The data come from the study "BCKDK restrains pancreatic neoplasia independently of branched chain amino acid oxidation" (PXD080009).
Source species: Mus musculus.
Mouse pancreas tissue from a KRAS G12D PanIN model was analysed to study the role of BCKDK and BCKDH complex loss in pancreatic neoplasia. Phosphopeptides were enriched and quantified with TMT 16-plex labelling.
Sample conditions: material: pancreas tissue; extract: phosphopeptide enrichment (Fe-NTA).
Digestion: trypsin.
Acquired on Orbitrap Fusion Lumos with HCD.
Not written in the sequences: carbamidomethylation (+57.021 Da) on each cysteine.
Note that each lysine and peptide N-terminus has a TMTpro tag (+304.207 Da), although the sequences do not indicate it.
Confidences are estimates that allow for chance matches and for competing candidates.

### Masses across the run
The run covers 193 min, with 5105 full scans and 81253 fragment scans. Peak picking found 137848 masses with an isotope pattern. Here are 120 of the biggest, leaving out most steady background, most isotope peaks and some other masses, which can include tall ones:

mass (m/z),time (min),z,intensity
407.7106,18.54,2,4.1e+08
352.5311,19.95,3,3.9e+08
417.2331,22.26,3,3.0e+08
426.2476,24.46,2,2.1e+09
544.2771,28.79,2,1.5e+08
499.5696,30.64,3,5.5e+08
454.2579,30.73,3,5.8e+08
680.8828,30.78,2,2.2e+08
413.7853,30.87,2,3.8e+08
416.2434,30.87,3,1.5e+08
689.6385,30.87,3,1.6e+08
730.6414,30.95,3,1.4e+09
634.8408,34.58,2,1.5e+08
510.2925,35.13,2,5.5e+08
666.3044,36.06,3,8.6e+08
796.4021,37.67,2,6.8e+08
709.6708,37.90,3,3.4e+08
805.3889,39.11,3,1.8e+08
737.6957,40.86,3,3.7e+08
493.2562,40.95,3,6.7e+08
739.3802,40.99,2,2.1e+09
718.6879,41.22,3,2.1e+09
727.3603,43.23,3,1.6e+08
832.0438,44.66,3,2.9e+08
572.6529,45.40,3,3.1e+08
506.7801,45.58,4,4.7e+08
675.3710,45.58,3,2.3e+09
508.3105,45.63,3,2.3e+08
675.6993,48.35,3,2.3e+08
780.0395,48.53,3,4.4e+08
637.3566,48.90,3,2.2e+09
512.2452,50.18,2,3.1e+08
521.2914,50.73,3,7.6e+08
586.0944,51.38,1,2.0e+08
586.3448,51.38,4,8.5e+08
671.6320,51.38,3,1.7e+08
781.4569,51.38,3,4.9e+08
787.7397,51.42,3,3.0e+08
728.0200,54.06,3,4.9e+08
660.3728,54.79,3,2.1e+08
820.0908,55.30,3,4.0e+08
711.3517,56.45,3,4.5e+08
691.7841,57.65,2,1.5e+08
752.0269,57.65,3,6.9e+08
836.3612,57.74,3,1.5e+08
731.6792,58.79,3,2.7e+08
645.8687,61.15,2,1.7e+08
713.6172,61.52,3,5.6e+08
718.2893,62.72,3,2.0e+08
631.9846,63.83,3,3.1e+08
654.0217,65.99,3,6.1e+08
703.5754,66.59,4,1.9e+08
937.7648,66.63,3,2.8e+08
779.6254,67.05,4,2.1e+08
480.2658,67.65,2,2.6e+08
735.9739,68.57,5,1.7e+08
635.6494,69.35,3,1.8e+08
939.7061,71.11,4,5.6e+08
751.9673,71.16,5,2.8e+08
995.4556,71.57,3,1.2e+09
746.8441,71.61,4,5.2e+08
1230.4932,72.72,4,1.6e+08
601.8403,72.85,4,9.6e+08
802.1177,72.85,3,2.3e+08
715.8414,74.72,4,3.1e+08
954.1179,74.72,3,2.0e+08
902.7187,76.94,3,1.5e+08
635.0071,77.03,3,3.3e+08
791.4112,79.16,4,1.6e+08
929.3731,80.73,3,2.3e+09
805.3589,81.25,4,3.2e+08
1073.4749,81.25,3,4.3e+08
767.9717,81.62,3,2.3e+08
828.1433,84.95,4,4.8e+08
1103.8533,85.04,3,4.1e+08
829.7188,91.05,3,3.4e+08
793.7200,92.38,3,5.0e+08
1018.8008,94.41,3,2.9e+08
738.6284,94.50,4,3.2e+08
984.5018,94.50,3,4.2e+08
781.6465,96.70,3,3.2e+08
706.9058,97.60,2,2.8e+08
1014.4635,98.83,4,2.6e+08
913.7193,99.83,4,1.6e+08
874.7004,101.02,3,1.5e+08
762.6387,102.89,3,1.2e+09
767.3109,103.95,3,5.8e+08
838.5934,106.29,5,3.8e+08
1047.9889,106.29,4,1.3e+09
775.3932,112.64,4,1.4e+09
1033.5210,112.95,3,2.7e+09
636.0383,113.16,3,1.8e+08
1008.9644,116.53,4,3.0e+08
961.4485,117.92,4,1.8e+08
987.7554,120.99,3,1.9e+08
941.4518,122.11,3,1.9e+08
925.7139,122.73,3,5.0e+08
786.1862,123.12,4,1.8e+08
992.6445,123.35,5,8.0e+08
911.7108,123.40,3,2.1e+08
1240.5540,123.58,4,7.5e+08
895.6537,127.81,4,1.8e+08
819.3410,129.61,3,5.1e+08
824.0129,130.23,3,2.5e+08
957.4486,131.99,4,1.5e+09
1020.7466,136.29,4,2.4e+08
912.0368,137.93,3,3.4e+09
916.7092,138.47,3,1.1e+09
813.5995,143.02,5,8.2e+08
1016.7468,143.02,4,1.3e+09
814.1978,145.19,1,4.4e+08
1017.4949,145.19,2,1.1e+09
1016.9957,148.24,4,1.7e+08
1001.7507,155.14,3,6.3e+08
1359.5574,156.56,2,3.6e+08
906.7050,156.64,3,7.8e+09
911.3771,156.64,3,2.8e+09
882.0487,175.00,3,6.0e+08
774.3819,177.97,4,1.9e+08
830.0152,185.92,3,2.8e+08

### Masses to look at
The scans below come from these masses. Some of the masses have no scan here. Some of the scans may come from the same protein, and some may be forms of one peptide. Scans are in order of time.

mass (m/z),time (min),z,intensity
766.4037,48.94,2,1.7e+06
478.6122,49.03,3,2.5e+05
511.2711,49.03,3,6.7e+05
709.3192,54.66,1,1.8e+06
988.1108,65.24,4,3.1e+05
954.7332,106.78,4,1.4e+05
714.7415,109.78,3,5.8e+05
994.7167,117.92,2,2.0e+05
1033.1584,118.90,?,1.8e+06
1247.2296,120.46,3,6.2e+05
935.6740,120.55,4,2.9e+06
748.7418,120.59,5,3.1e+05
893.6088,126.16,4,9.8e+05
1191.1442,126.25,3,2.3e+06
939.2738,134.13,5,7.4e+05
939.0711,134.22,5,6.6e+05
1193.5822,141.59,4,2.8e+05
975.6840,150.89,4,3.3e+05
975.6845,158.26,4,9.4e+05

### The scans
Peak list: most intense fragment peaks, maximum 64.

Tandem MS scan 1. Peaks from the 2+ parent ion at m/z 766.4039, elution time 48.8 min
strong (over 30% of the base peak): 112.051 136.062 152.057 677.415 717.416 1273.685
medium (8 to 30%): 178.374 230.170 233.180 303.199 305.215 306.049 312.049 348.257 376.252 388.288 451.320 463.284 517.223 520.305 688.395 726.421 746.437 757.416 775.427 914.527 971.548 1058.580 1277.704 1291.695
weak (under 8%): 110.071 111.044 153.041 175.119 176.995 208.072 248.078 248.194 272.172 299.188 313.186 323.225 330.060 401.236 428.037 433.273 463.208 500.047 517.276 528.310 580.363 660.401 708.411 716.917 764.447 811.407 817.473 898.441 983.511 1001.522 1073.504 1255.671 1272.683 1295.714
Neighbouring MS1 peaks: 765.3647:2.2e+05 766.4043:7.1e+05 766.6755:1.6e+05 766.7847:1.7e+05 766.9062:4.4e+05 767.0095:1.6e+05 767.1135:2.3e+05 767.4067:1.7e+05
First choice: ASGPAS[Phospho]PEK
Estimated probability: 0.99
Fragment matches:
- y1+, 451.320
- y2+, 580.363
- y3+, 677.415
- b1+, 376.252
- b2+, 463.284
- b3+, 520.305
- b5+, 688.395
- y4-H3PO4+, 746.437
- y5-H3PO4+, 817.473
- y6-H3PO4+, 914.527
- y7-H3PO4+, 971.548
- y8-H3PO4+, 1058.580
- b6-H3PO4+, 757.416
- b8-H3PO4+, 983.511
- a1+, 348.257
- a5+, 660.401
- precursor-H3PO4++, 717.416
- intact tag, 305.215

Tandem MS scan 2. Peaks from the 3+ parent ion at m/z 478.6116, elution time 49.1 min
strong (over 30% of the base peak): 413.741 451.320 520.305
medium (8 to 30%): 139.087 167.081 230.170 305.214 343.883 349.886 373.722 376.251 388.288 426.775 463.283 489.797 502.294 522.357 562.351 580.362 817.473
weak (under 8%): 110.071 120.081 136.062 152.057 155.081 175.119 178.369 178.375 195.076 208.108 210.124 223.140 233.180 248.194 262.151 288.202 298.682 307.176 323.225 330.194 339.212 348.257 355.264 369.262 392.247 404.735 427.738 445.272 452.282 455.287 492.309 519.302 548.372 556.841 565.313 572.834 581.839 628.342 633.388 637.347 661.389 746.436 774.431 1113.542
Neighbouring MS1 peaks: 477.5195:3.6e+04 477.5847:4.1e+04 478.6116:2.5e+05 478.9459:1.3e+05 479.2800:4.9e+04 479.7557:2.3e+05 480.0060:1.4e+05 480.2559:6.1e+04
Against scan 1, the neutral mass is about 97.98 Da lighter. Shared peaks include that scan's b1+, b2+, b3+, y1+ and y2+.
First choice: ASGPAS[Dehydrated]PEK
Estimated probability: 0.90
Fragment matches:
- y1+, 451.320
- y2+, 580.362
- y3++, 339.212
- y4+, 746.436
- y4++, 373.722
- y5+, 817.473
- b1+, 376.251
- b2+, 463.283
- b3+, 520.305
- y2-H2O+, 562.351
- b2-H2O+, 445.272
- b3-H2O+, 502.294
- a1+, 348.257
- a3+, 492.309
- int(S[Dehydrated]P-CO), 139.087
- int(GP), 155.081
- int(S[Dehydrated]P), 167.081
- intact tag, 305.214

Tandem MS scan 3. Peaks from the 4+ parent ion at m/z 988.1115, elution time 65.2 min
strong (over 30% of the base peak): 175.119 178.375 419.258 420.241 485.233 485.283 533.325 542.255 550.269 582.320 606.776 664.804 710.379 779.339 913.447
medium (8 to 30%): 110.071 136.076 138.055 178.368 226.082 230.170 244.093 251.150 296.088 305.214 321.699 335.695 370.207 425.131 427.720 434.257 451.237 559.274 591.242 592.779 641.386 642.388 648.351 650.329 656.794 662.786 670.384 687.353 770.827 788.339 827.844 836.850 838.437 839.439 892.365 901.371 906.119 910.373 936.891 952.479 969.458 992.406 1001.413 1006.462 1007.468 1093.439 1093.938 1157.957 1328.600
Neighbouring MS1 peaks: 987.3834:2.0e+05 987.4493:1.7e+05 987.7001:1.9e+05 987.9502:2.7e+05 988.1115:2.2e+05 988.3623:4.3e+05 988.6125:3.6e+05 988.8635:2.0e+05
First choice: no confident match

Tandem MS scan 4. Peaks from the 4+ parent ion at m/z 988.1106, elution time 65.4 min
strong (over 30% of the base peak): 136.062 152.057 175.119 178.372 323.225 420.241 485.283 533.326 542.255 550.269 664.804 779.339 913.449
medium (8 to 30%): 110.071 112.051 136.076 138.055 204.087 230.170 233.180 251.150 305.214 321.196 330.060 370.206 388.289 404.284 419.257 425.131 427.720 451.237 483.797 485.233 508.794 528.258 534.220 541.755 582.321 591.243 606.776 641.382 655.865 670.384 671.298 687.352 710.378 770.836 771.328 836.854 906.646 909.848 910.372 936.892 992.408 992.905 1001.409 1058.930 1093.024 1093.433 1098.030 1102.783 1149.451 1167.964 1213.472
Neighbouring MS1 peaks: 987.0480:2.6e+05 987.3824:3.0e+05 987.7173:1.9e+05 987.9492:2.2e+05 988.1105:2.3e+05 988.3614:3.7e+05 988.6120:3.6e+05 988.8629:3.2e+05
First choice: DLHS[Phospho]DDNEEES[Phospho]DEAEDNDNDS[Phospho]EMERPVNR
Estimated probability: 0.99
Fragment matches:
- y1+, 175.119
- y4+, 485.283
- y5+, 641.382
- y5++, 321.196
- y7++, 451.237
- b1+, 420.241
- b2+, 533.326
- b3+, 670.384
- b6++, 534.220
- b7++, 591.243
- y9-H3PO4++, 550.269
- y11-H3PO4++, 664.804
- y13-H3PO4++, 779.339
- y14-H3PO4++, 836.854
- y16-H3PO4++, 936.892
- y17-H3PO4++, 1001.409
- y18-H3PO4++, 1058.930
- b4-H3PO4++, 370.206
- b5-H3PO4++, 427.720
- b6-H3PO4++, 485.233
- b7-H3PO4++, 542.255
- b8-H3PO4++, 606.776
- b9-H3PO4++, 671.298
- int(LH), 251.150
- imm. H, 110.071
- intact tag, 305.214

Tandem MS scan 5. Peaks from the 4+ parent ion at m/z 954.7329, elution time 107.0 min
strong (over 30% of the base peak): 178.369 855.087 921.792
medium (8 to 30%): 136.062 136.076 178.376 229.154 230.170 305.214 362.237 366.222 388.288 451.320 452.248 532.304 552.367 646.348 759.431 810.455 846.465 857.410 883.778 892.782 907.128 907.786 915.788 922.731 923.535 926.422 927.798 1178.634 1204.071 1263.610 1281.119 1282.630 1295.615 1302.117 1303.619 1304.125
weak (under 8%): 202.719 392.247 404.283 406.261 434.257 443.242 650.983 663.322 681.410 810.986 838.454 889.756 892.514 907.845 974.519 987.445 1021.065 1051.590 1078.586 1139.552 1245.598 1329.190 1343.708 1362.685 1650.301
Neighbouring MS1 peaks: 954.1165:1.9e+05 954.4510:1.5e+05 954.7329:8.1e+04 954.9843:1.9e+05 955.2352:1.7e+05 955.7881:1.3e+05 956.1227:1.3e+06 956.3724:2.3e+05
First choice: TGS[Phospho]NISGASSDVSLDEQYKHQLEETK
Estimated probability: 0.98
Fragment matches:
- y1+, 451.320
- y2+, 552.367
- y3+, 681.410
- y4+, 810.455
- y5+, 923.535
- y6+, 1051.590
- y8++, 810.986
- y9++, 892.514
- y11++, 1021.065
- y12++, 1078.586
- y14++, 1178.634
- y17++, 1329.190
- b1+, 406.261
- b5+, 857.410
- b3-H3PO4+, 532.304
- b4-H3PO4+, 646.348
- b5-H3PO4+, 759.431
- b6-H3PO4+, 846.465
- b6-H2O+, 926.422
- b8-H3PO4+, 974.519
- b11-H3PO4+, 1263.610
- b12-H3PO4+, 1362.685
- imm. Y, 136.076
- intact tag, 305.214

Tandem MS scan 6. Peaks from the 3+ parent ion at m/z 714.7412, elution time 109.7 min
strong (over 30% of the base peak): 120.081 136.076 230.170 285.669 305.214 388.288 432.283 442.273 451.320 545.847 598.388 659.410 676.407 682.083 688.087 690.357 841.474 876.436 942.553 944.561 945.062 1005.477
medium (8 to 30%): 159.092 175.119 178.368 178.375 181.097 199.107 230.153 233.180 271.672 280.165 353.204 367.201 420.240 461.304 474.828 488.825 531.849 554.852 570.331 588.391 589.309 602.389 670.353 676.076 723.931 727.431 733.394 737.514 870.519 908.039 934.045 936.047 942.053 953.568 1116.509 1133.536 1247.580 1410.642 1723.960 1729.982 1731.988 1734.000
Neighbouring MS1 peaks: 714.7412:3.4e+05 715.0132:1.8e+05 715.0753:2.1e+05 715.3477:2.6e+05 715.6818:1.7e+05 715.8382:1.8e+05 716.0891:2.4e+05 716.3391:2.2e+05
First choice: KGS[Phospho]LNINEFK
Estimated probability: 0.99
Fragment matches:
- y1+, 451.320
- y2+, 598.388
- y3+, 727.431
- y4+, 841.474
- b1+, 737.514
- b3-H3PO4++, 432.283
- b4-H3PO4++, 488.825
- b5-H3PO4++, 545.847
- b6-H3PO4++, 602.389
- b7-H3PO4++, 659.410
- b8-H3PO4++, 723.931
- precursor-H3PO4+++, 682.083
- imm. F, 120.081
- intact tag, 305.214

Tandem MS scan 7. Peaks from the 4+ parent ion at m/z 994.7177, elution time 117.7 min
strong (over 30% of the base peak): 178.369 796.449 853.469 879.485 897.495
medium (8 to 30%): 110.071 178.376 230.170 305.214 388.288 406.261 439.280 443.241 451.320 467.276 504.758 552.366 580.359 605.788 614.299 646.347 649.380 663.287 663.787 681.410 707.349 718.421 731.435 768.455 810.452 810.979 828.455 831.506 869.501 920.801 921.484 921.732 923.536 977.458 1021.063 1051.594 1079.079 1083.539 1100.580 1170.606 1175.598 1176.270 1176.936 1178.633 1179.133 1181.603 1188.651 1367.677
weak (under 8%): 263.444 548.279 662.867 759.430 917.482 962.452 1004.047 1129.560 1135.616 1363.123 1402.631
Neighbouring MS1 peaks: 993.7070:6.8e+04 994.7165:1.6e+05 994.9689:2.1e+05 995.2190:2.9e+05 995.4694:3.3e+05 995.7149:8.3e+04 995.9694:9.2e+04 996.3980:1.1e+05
First choice: TGS[Phospho]NIS[Phospho]GAS[Phospho]SDVSLDEQYKHQLEETK
Estimated probability: 0.35
Other possibilities: TGS[Phospho]NIS[Phospho]GASS[Phospho]DVSLDEQYKHQLEETK (0.30); TGS[Phospho]NISGAS[Phospho]S[Phospho]DVSLDEQYKHQLEETK (0.15)
Fragment matches for the leading candidate:
- y1+, 451.320
- y2+, 552.366
- y3+, 681.410
- y4+, 810.452
- y5+, 923.536
- y6+, 1051.594
- y7+, 1188.651
- y8++, 810.979
- y11++, 1021.063
- y14++, 1178.633
- b1+, 406.261
- b4-H3PO4+, 646.347
- b5-H3PO4+, 759.430
- imm. H, 110.071
- intact tag, 305.214
- y14++ 13C, 1179.133

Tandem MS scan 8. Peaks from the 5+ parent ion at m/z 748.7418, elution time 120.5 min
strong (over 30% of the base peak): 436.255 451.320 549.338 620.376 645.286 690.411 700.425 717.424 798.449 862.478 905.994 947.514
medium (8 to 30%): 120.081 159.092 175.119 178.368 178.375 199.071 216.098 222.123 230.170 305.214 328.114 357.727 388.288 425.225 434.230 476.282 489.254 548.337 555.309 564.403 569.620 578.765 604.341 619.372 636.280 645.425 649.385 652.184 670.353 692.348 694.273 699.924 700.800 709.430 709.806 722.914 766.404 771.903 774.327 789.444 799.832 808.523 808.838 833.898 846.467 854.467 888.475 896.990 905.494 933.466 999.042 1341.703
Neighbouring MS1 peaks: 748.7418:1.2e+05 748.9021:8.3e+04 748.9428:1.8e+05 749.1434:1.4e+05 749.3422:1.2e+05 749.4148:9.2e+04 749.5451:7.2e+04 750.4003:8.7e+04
First choice: MLAES[Phospho]DDS[Phospho]GDEESVSQTDKTELQSTLR
Estimated probability: 0.95
Fragment matches:
- y1+, 175.119
- y4+, 476.282
- y5+, 604.341
- y6+, 717.424
- y7+, 846.467
- y8+, 947.514
- y9++, 690.411
- y11++, 798.449
- y12++, 862.478
- y13++, 905.994
- y15++, 999.042
- b1+, 436.255
- b2+, 549.338
- b3+, 620.376
- y11-H2O++, 789.444
- y13-H2O++, 896.990
- b6-H3PO4+, 933.466
- int(SQ), 216.098
- int(DK), 548.337
- int(TDK), 649.385
- intact tag, 305.214

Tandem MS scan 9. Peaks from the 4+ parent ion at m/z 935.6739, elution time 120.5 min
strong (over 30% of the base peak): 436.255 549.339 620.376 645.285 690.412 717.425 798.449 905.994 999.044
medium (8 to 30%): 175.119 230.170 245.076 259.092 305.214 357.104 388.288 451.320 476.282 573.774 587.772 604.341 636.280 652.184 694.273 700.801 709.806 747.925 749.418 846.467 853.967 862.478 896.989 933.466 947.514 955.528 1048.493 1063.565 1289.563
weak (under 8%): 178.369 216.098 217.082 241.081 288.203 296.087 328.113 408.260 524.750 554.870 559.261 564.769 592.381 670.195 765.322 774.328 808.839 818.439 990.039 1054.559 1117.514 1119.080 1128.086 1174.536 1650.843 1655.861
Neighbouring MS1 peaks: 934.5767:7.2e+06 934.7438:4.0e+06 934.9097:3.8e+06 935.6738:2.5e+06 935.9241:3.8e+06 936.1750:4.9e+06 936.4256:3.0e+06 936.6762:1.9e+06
The same neutral mass as scan 8, in a different charge state and at about the same time. The peaks in common include scan 8's y6+, y7+, y8+, y9++, y11++, y12++, y13++ and y15++.
First choice: MLAES[Phospho]DDS[Phospho]GDEESVSQTDKTELQSTLR
Estimated probability: 0.90
Other possibilities: MLAES[Phospho]DDSGDEES[Phospho]VSQTDKTELQSTLR (0.05)
Fragment matches for the leading candidate:
- y1+, 175.119
- y2+, 288.203
- y4+, 476.282
- y5+, 604.341
- y6+, 717.425
- y7+, 846.467
- y8+, 947.514
- y9++, 690.412
- y10++, 747.925
- y11++, 798.449
- y12++, 862.478
- y13++, 905.994
- y14++, 955.528
- y15++, 999.044
- y16++, 1063.565
- y17++, 1128.086
- b1+, 436.255
- b2+, 549.339
- b3+, 620.376
- b4+, 749.418
- y12-NH3++, 853.967
- y13-H2O++, 896.989
- y15-H2O++, 990.039
- y16-H2O++, 1054.559
- y17-H2O++, 1119.080
- b5-H3PO4+, 818.439
- b6-H3PO4+, 933.466
- b7-H3PO4+, 1048.493
- a1+, 408.260
- a3+, 592.381
- int(SQ), 216.098
- int(ES), 217.082
- int(EE-H2O), 241.081
- int(DE), 245.076
- int(EE), 259.092
- intact tag, 305.214

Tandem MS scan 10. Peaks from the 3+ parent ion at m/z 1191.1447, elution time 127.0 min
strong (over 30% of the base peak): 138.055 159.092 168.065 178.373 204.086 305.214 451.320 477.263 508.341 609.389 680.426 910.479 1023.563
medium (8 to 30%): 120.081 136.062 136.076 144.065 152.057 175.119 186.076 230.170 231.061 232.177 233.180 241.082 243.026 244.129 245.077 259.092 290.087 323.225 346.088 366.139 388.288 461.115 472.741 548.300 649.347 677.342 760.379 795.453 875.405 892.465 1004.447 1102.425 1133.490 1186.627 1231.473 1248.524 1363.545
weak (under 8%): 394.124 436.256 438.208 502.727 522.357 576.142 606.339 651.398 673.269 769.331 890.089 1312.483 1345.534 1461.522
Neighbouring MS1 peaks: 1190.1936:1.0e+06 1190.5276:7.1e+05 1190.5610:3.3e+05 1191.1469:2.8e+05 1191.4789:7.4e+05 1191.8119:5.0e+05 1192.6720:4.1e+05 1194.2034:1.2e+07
First choice: GDAET[Phospho]DEEDDYDDDDDWYLDDATGK
Estimated probability: 0.99
Fragment matches:
- y1+, 451.320
- y2+, 508.341
- y3+, 609.389
- y4+, 680.426
- y5+, 795.453
- y6+, 910.479
- y7+, 1023.563
- y8+, 1186.627
- b2+, 477.263
- b3+, 548.300
- b4+, 677.342
- b7+, 1102.425
- b8+, 1231.473
- b10+, 1461.522
- y6-H2O+, 892.465
- b5-H3PO4+, 760.379
- b6-H3PO4+, 875.405
- b7-H3PO4+, 1004.447
- b8-H3PO4+, 1133.490
- b9-H3PO4+, 1248.524
- b10-H3PO4+, 1363.545
- a4+, 649.347
- int(DD), 231.061
- int(EE-H2O), 241.082
- int(DE), 245.077
- int(EE), 259.092
- int(DDD), 346.088
- int(DDY), 394.124
- int(DDDD), 461.115
- imm. Y, 136.076
- imm. W, 159.092
- intact tag, 305.214

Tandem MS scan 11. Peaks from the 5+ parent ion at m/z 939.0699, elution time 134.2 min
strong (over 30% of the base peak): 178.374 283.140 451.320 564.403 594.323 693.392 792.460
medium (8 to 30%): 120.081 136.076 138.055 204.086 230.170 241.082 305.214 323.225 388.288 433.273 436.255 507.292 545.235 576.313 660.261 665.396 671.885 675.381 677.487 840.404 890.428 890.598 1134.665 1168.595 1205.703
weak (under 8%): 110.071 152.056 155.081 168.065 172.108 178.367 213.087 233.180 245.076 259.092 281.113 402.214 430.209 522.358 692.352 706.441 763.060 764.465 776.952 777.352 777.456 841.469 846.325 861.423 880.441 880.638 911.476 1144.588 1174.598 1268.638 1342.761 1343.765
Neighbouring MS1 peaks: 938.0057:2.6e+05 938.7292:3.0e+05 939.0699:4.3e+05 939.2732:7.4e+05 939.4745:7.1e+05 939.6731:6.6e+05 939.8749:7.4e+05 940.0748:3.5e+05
First choice: MASVVPGQFDDADS[Phospho]SDSENKELQPIHAEDGGVLLK
Estimated probability: 0.30
Other possibilities: MASVVPGQFDDADSS[Phospho]DSENKELQPIHAEDGGVLLK (0.30); MASVVPGQFDDADSSDS[Phospho]ENKELQPIHAEDGGVLLK (0.30)
Fragment matches for the leading candidate:
- y1+, 451.320
- y2+, 564.403
- y3+, 677.487
- y6+, 890.598
- y8+, 1134.665
- y9+, 1205.703
- y10+, 1342.761
- y10++, 671.885
- y12++, 776.952
- b1+, 436.255
- b2+, 507.292
- b3+, 594.323
- b4+, 693.392
- b5+, 792.460
- b3-H2O+, 576.313
- b4-H2O+, 675.381
- a4+, 665.396
- a5+, 764.465
- int(PG), 155.081
- int(ED), 245.076
- int(PGQ), 283.140
- int(PGQF), 430.209
- int(PGQFD), 545.235
- int(PGQFDD), 660.261
- imm. H, 110.071
- imm. F, 120.081
- intact tag, 305.214
- y12++ 13C, 777.456
- y10+ 13C, 1343.765

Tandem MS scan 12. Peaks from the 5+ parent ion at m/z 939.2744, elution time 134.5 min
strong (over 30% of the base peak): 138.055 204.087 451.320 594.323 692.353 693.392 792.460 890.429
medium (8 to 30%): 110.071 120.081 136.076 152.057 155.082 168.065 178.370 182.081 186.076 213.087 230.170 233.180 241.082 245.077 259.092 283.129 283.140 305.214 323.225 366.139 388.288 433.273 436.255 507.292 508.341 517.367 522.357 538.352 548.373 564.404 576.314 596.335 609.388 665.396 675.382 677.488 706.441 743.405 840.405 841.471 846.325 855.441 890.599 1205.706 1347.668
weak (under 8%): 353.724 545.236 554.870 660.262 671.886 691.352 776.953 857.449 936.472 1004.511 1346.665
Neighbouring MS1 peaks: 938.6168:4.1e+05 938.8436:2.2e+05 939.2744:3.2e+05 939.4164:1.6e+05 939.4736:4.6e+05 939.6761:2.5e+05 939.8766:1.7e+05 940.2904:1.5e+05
First choice: MASVVPGQFDDADS[Phospho]SDSENKELQPIHAEDGGVLLK isolated at M+1
Estimated probability: 0.30
Other possibilities: MASVVPGQFDDADSS[Phospho]DSENKELQPIHAEDGGVLLK isolated at M+1 (0.30); MASVVPGQFDDADSSDS[Phospho]ENKELQPIHAEDGGVLLK isolated at M+1 (0.25)
Fragment matches for the leading candidate:
- y1+, 451.320
- y2+, 564.404
- y3+, 677.488
- y6+, 890.599
- y9+, 1205.706
- y10++, 671.886
- y12++, 776.953
- b1+, 436.255
- b2+, 507.292
- b3+, 594.323
- b4+, 693.392
- b5+, 792.460
- b3-H2O+, 576.314
- b4-H2O+, 675.382
- a4+, 665.396
- int(PGQ), 283.140
- int(PGQFD), 545.236
- int(PGQFDD), 660.262
- imm. H, 110.071
- imm. F, 120.081
- intact tag, 305.214

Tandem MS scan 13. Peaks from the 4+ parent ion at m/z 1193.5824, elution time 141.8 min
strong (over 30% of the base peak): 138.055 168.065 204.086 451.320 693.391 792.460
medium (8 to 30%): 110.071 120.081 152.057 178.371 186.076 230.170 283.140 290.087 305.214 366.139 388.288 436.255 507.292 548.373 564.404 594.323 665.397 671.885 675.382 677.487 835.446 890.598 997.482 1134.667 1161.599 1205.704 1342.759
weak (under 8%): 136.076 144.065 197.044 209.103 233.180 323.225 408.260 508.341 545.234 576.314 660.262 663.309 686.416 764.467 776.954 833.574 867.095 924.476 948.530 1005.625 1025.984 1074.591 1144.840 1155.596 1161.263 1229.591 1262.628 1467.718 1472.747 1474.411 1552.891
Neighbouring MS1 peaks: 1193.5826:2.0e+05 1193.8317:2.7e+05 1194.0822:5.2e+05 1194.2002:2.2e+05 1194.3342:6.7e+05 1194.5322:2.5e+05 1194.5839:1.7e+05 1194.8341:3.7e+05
First choice: MASVVPGQFDDADS[Phospho]S[Phospho]DSENKELQPIHAEDGGVLLK
Estimated probability: 0.30
Other possibilities: MASVVPGQFDDADS[Phospho]SDS[Phospho]ENKELQPIHAEDGGVLLK (0.30); MASVVPGQFDDADSS[Phospho]DS[Phospho]ENKELQPIHAEDGGVLLK (0.25)
Fragment matches for the leading candidate:
- y1+, 451.320
- y2+, 564.404
- y3+, 677.487
- y5+, 833.574
- y6+, 890.598
- y7+, 1005.625
- y8+, 1134.667
- y9+, 1205.704
- y10+, 1342.759
- y10++, 671.885
- y12+, 1552.891
- y12++, 776.954
- b1+, 436.255
- b2+, 507.292
- b3+, 594.323
- b4+, 693.391
- b5+, 792.460
- b8+, 1074.591
- b3-H2O+, 576.314
- b4-H2O+, 675.382
- a1+, 408.260
- a4+, 665.397
- a5+, 764.467
- int(HA), 209.103
- int(PGQ), 283.140
- int(PGQFD), 545.234
- int(PGQFDD), 660.262
- int(PIHAED), 663.309
- imm. H, 110.071
- imm. F, 120.081
- intact tag, 305.214

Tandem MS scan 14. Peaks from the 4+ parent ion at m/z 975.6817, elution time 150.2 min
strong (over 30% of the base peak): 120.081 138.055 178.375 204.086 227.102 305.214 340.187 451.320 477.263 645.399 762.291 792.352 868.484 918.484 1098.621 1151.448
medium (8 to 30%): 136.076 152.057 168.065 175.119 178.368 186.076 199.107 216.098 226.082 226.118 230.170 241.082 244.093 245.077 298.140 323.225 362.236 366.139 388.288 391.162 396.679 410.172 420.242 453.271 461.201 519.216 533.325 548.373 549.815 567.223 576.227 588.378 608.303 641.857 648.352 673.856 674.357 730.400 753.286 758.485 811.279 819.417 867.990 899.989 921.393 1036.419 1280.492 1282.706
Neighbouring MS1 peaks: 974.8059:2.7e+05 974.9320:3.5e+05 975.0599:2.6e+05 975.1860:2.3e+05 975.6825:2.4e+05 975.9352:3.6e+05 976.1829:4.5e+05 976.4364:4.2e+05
First choice: GDMS[Phospho]DEDDENEFFDAPEIITM[Oxidation]PENLGHK
Estimated probability: 0.99
Fragment matches:
- y1+, 451.320
- y2+, 588.378
- y3+, 645.399
- y4+, 758.485
- y7+, 1098.621
- y7++, 549.815
- y9++, 673.856
- y10++, 730.400
- y13++, 899.989
- b1+, 362.236
- b2+, 477.263
- b3+, 608.303
- y9-CH4SO+, 1282.706
- y9-CH4SO++, 641.857
- y13-CH4SO++, 867.990
- b5-H3PO4+, 792.352
- b6-H3PO4+, 921.393
- b7-H3PO4+, 1036.419
- b8-H3PO4+, 1151.448
- b9-H3PO4+, 1280.492
- int(APE), 298.140
- int(PEI), 340.187
- int(NEF), 391.162
- int(FFD), 410.172
- int(PEII), 453.271
- imm. F, 120.081
- intact tag, 305.214
- y9++ 13C, 674.357
- y13-CH4SO++ 13C, 868.484

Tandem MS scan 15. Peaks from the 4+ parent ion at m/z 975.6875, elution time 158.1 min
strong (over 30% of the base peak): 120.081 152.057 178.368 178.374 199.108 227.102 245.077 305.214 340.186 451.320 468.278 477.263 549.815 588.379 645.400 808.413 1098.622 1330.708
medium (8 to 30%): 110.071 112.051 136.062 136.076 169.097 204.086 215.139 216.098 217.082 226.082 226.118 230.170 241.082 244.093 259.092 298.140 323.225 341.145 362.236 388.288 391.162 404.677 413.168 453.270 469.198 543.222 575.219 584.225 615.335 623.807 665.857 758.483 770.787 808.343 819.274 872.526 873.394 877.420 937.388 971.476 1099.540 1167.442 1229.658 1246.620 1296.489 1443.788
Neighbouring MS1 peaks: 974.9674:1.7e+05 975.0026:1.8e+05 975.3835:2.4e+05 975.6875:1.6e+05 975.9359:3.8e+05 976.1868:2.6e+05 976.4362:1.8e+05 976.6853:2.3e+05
Same precursor as scan 14, but 8 min later. A modification may sit on another residue here, which would move the fragments between the two sites. Recurring here: that scan's b1+, b2+, y1+, y2+, y3+, y4+, y7+ and y7++.
First choice: GDM[Oxidation]S[Phospho]DEDDENEFFDAPEIITMPENLGHK
Estimated probability: 0.99
Fragment matches:
- y1+, 451.320
- y2+, 588.379
- y3+, 645.400
- y4+, 758.483
- y5+, 872.526
- y7+, 1098.622
- y7++, 549.815
- y8+, 1229.658
- y8++, 615.335
- y9+, 1330.708
- y9++, 665.857
- y10+, 1443.788
- b1+, 362.236
- b2+, 477.263
- b5-H3PO4+, 808.343
- b6-H3PO4+, 937.388
- b8-H3PO4+, 1167.442
- b9-H3PO4+, 1296.489
- int(APE), 298.140
- int(PEI), 340.186
- int(PEN), 341.145
- int(NEF), 391.162
- int(DAPE), 413.168
- int(PEII), 453.270
- imm. H, 110.071
- imm. F, 120.081
- intact tag, 305.214

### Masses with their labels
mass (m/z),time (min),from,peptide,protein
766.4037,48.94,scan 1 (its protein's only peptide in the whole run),ASGPAS[Phospho]PEK,Tcof1 (rests on one peptide)
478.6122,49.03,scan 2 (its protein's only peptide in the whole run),ASGPAS[Dehydrated]PEK,Tcof1 (rests on one peptide)
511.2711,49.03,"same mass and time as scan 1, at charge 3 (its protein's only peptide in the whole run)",ASGPAS[Phospho]PEK,Tcof1 (rests on one peptide)
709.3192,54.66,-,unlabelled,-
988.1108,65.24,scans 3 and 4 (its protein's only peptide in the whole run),DLHS[Phospho]DDNEEES[Phospho]DEAEDNDNDS[Phospho]EMERPVNR,Mllt3 (rests on one peptide)
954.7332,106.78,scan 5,TGS[Phospho]NISGASSDVSLDEQYKHQLEETK,Osbp
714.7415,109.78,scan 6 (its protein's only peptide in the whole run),KGS[Phospho]LNINEFK,S100a13 (rests on one peptide)
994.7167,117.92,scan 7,TGS[Phospho]NIS[Phospho]GAS[Phospho]SDVSLDEQYKHQLEETK (site uncertain),Osbp
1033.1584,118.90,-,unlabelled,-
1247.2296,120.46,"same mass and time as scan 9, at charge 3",MLAES[Phospho]DDS[Phospho]GDEESVSQTDKTELQSTLR (site uncertain),Osbp
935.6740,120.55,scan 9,MLAES[Phospho]DDS[Phospho]GDEESVSQTDKTELQSTLR (site uncertain),Osbp
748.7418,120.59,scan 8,MLAES[Phospho]DDS[Phospho]GDEESVSQTDKTELQSTLR,Osbp
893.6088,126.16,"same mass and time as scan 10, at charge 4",GDAET[Phospho]DEEDDYDDDDDWYLDDATGK,Riok1
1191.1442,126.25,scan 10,GDAET[Phospho]DEEDDYDDDDDWYLDDATGK,Riok1
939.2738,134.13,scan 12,MASVVPGQFDDADS[Phospho]SDSENKELQPIHAEDGGVLLK isolated at M+1 (site uncertain),Riok1
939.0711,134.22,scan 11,MASVVPGQFDDADS[Phospho]SDSENKELQPIHAEDGGVLLK (site uncertain),Riok1
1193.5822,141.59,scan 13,MASVVPGQFDDADS[Phospho]S[Phospho]DSENKELQPIHAEDGGVLLK (site uncertain),Riok1
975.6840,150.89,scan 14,GDMS[Phospho]DEDDENEFFDAPEIITM[Oxidation]PENLGHK,Osbp
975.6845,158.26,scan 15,GDM[Oxidation]S[Phospho]DEDDENEFFDAPEIITMPENLGHK,Osbp

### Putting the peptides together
- Scans 5, 7, 8, 9, 14 and 15: 3 peptides of Oxysterol-binding protein 1 (Osbp, Q3B7Z2). These scans cover residues 184-210, 346-373 and 375-400 of its 805 residues.
- Scans 10, 11, 12 and 13: 2 peptides of Serine/threonine-protein kinase RIO1 (Riok1, Q922Q2). These scans cover residues 8-42 and 53-77 of its 567 residues.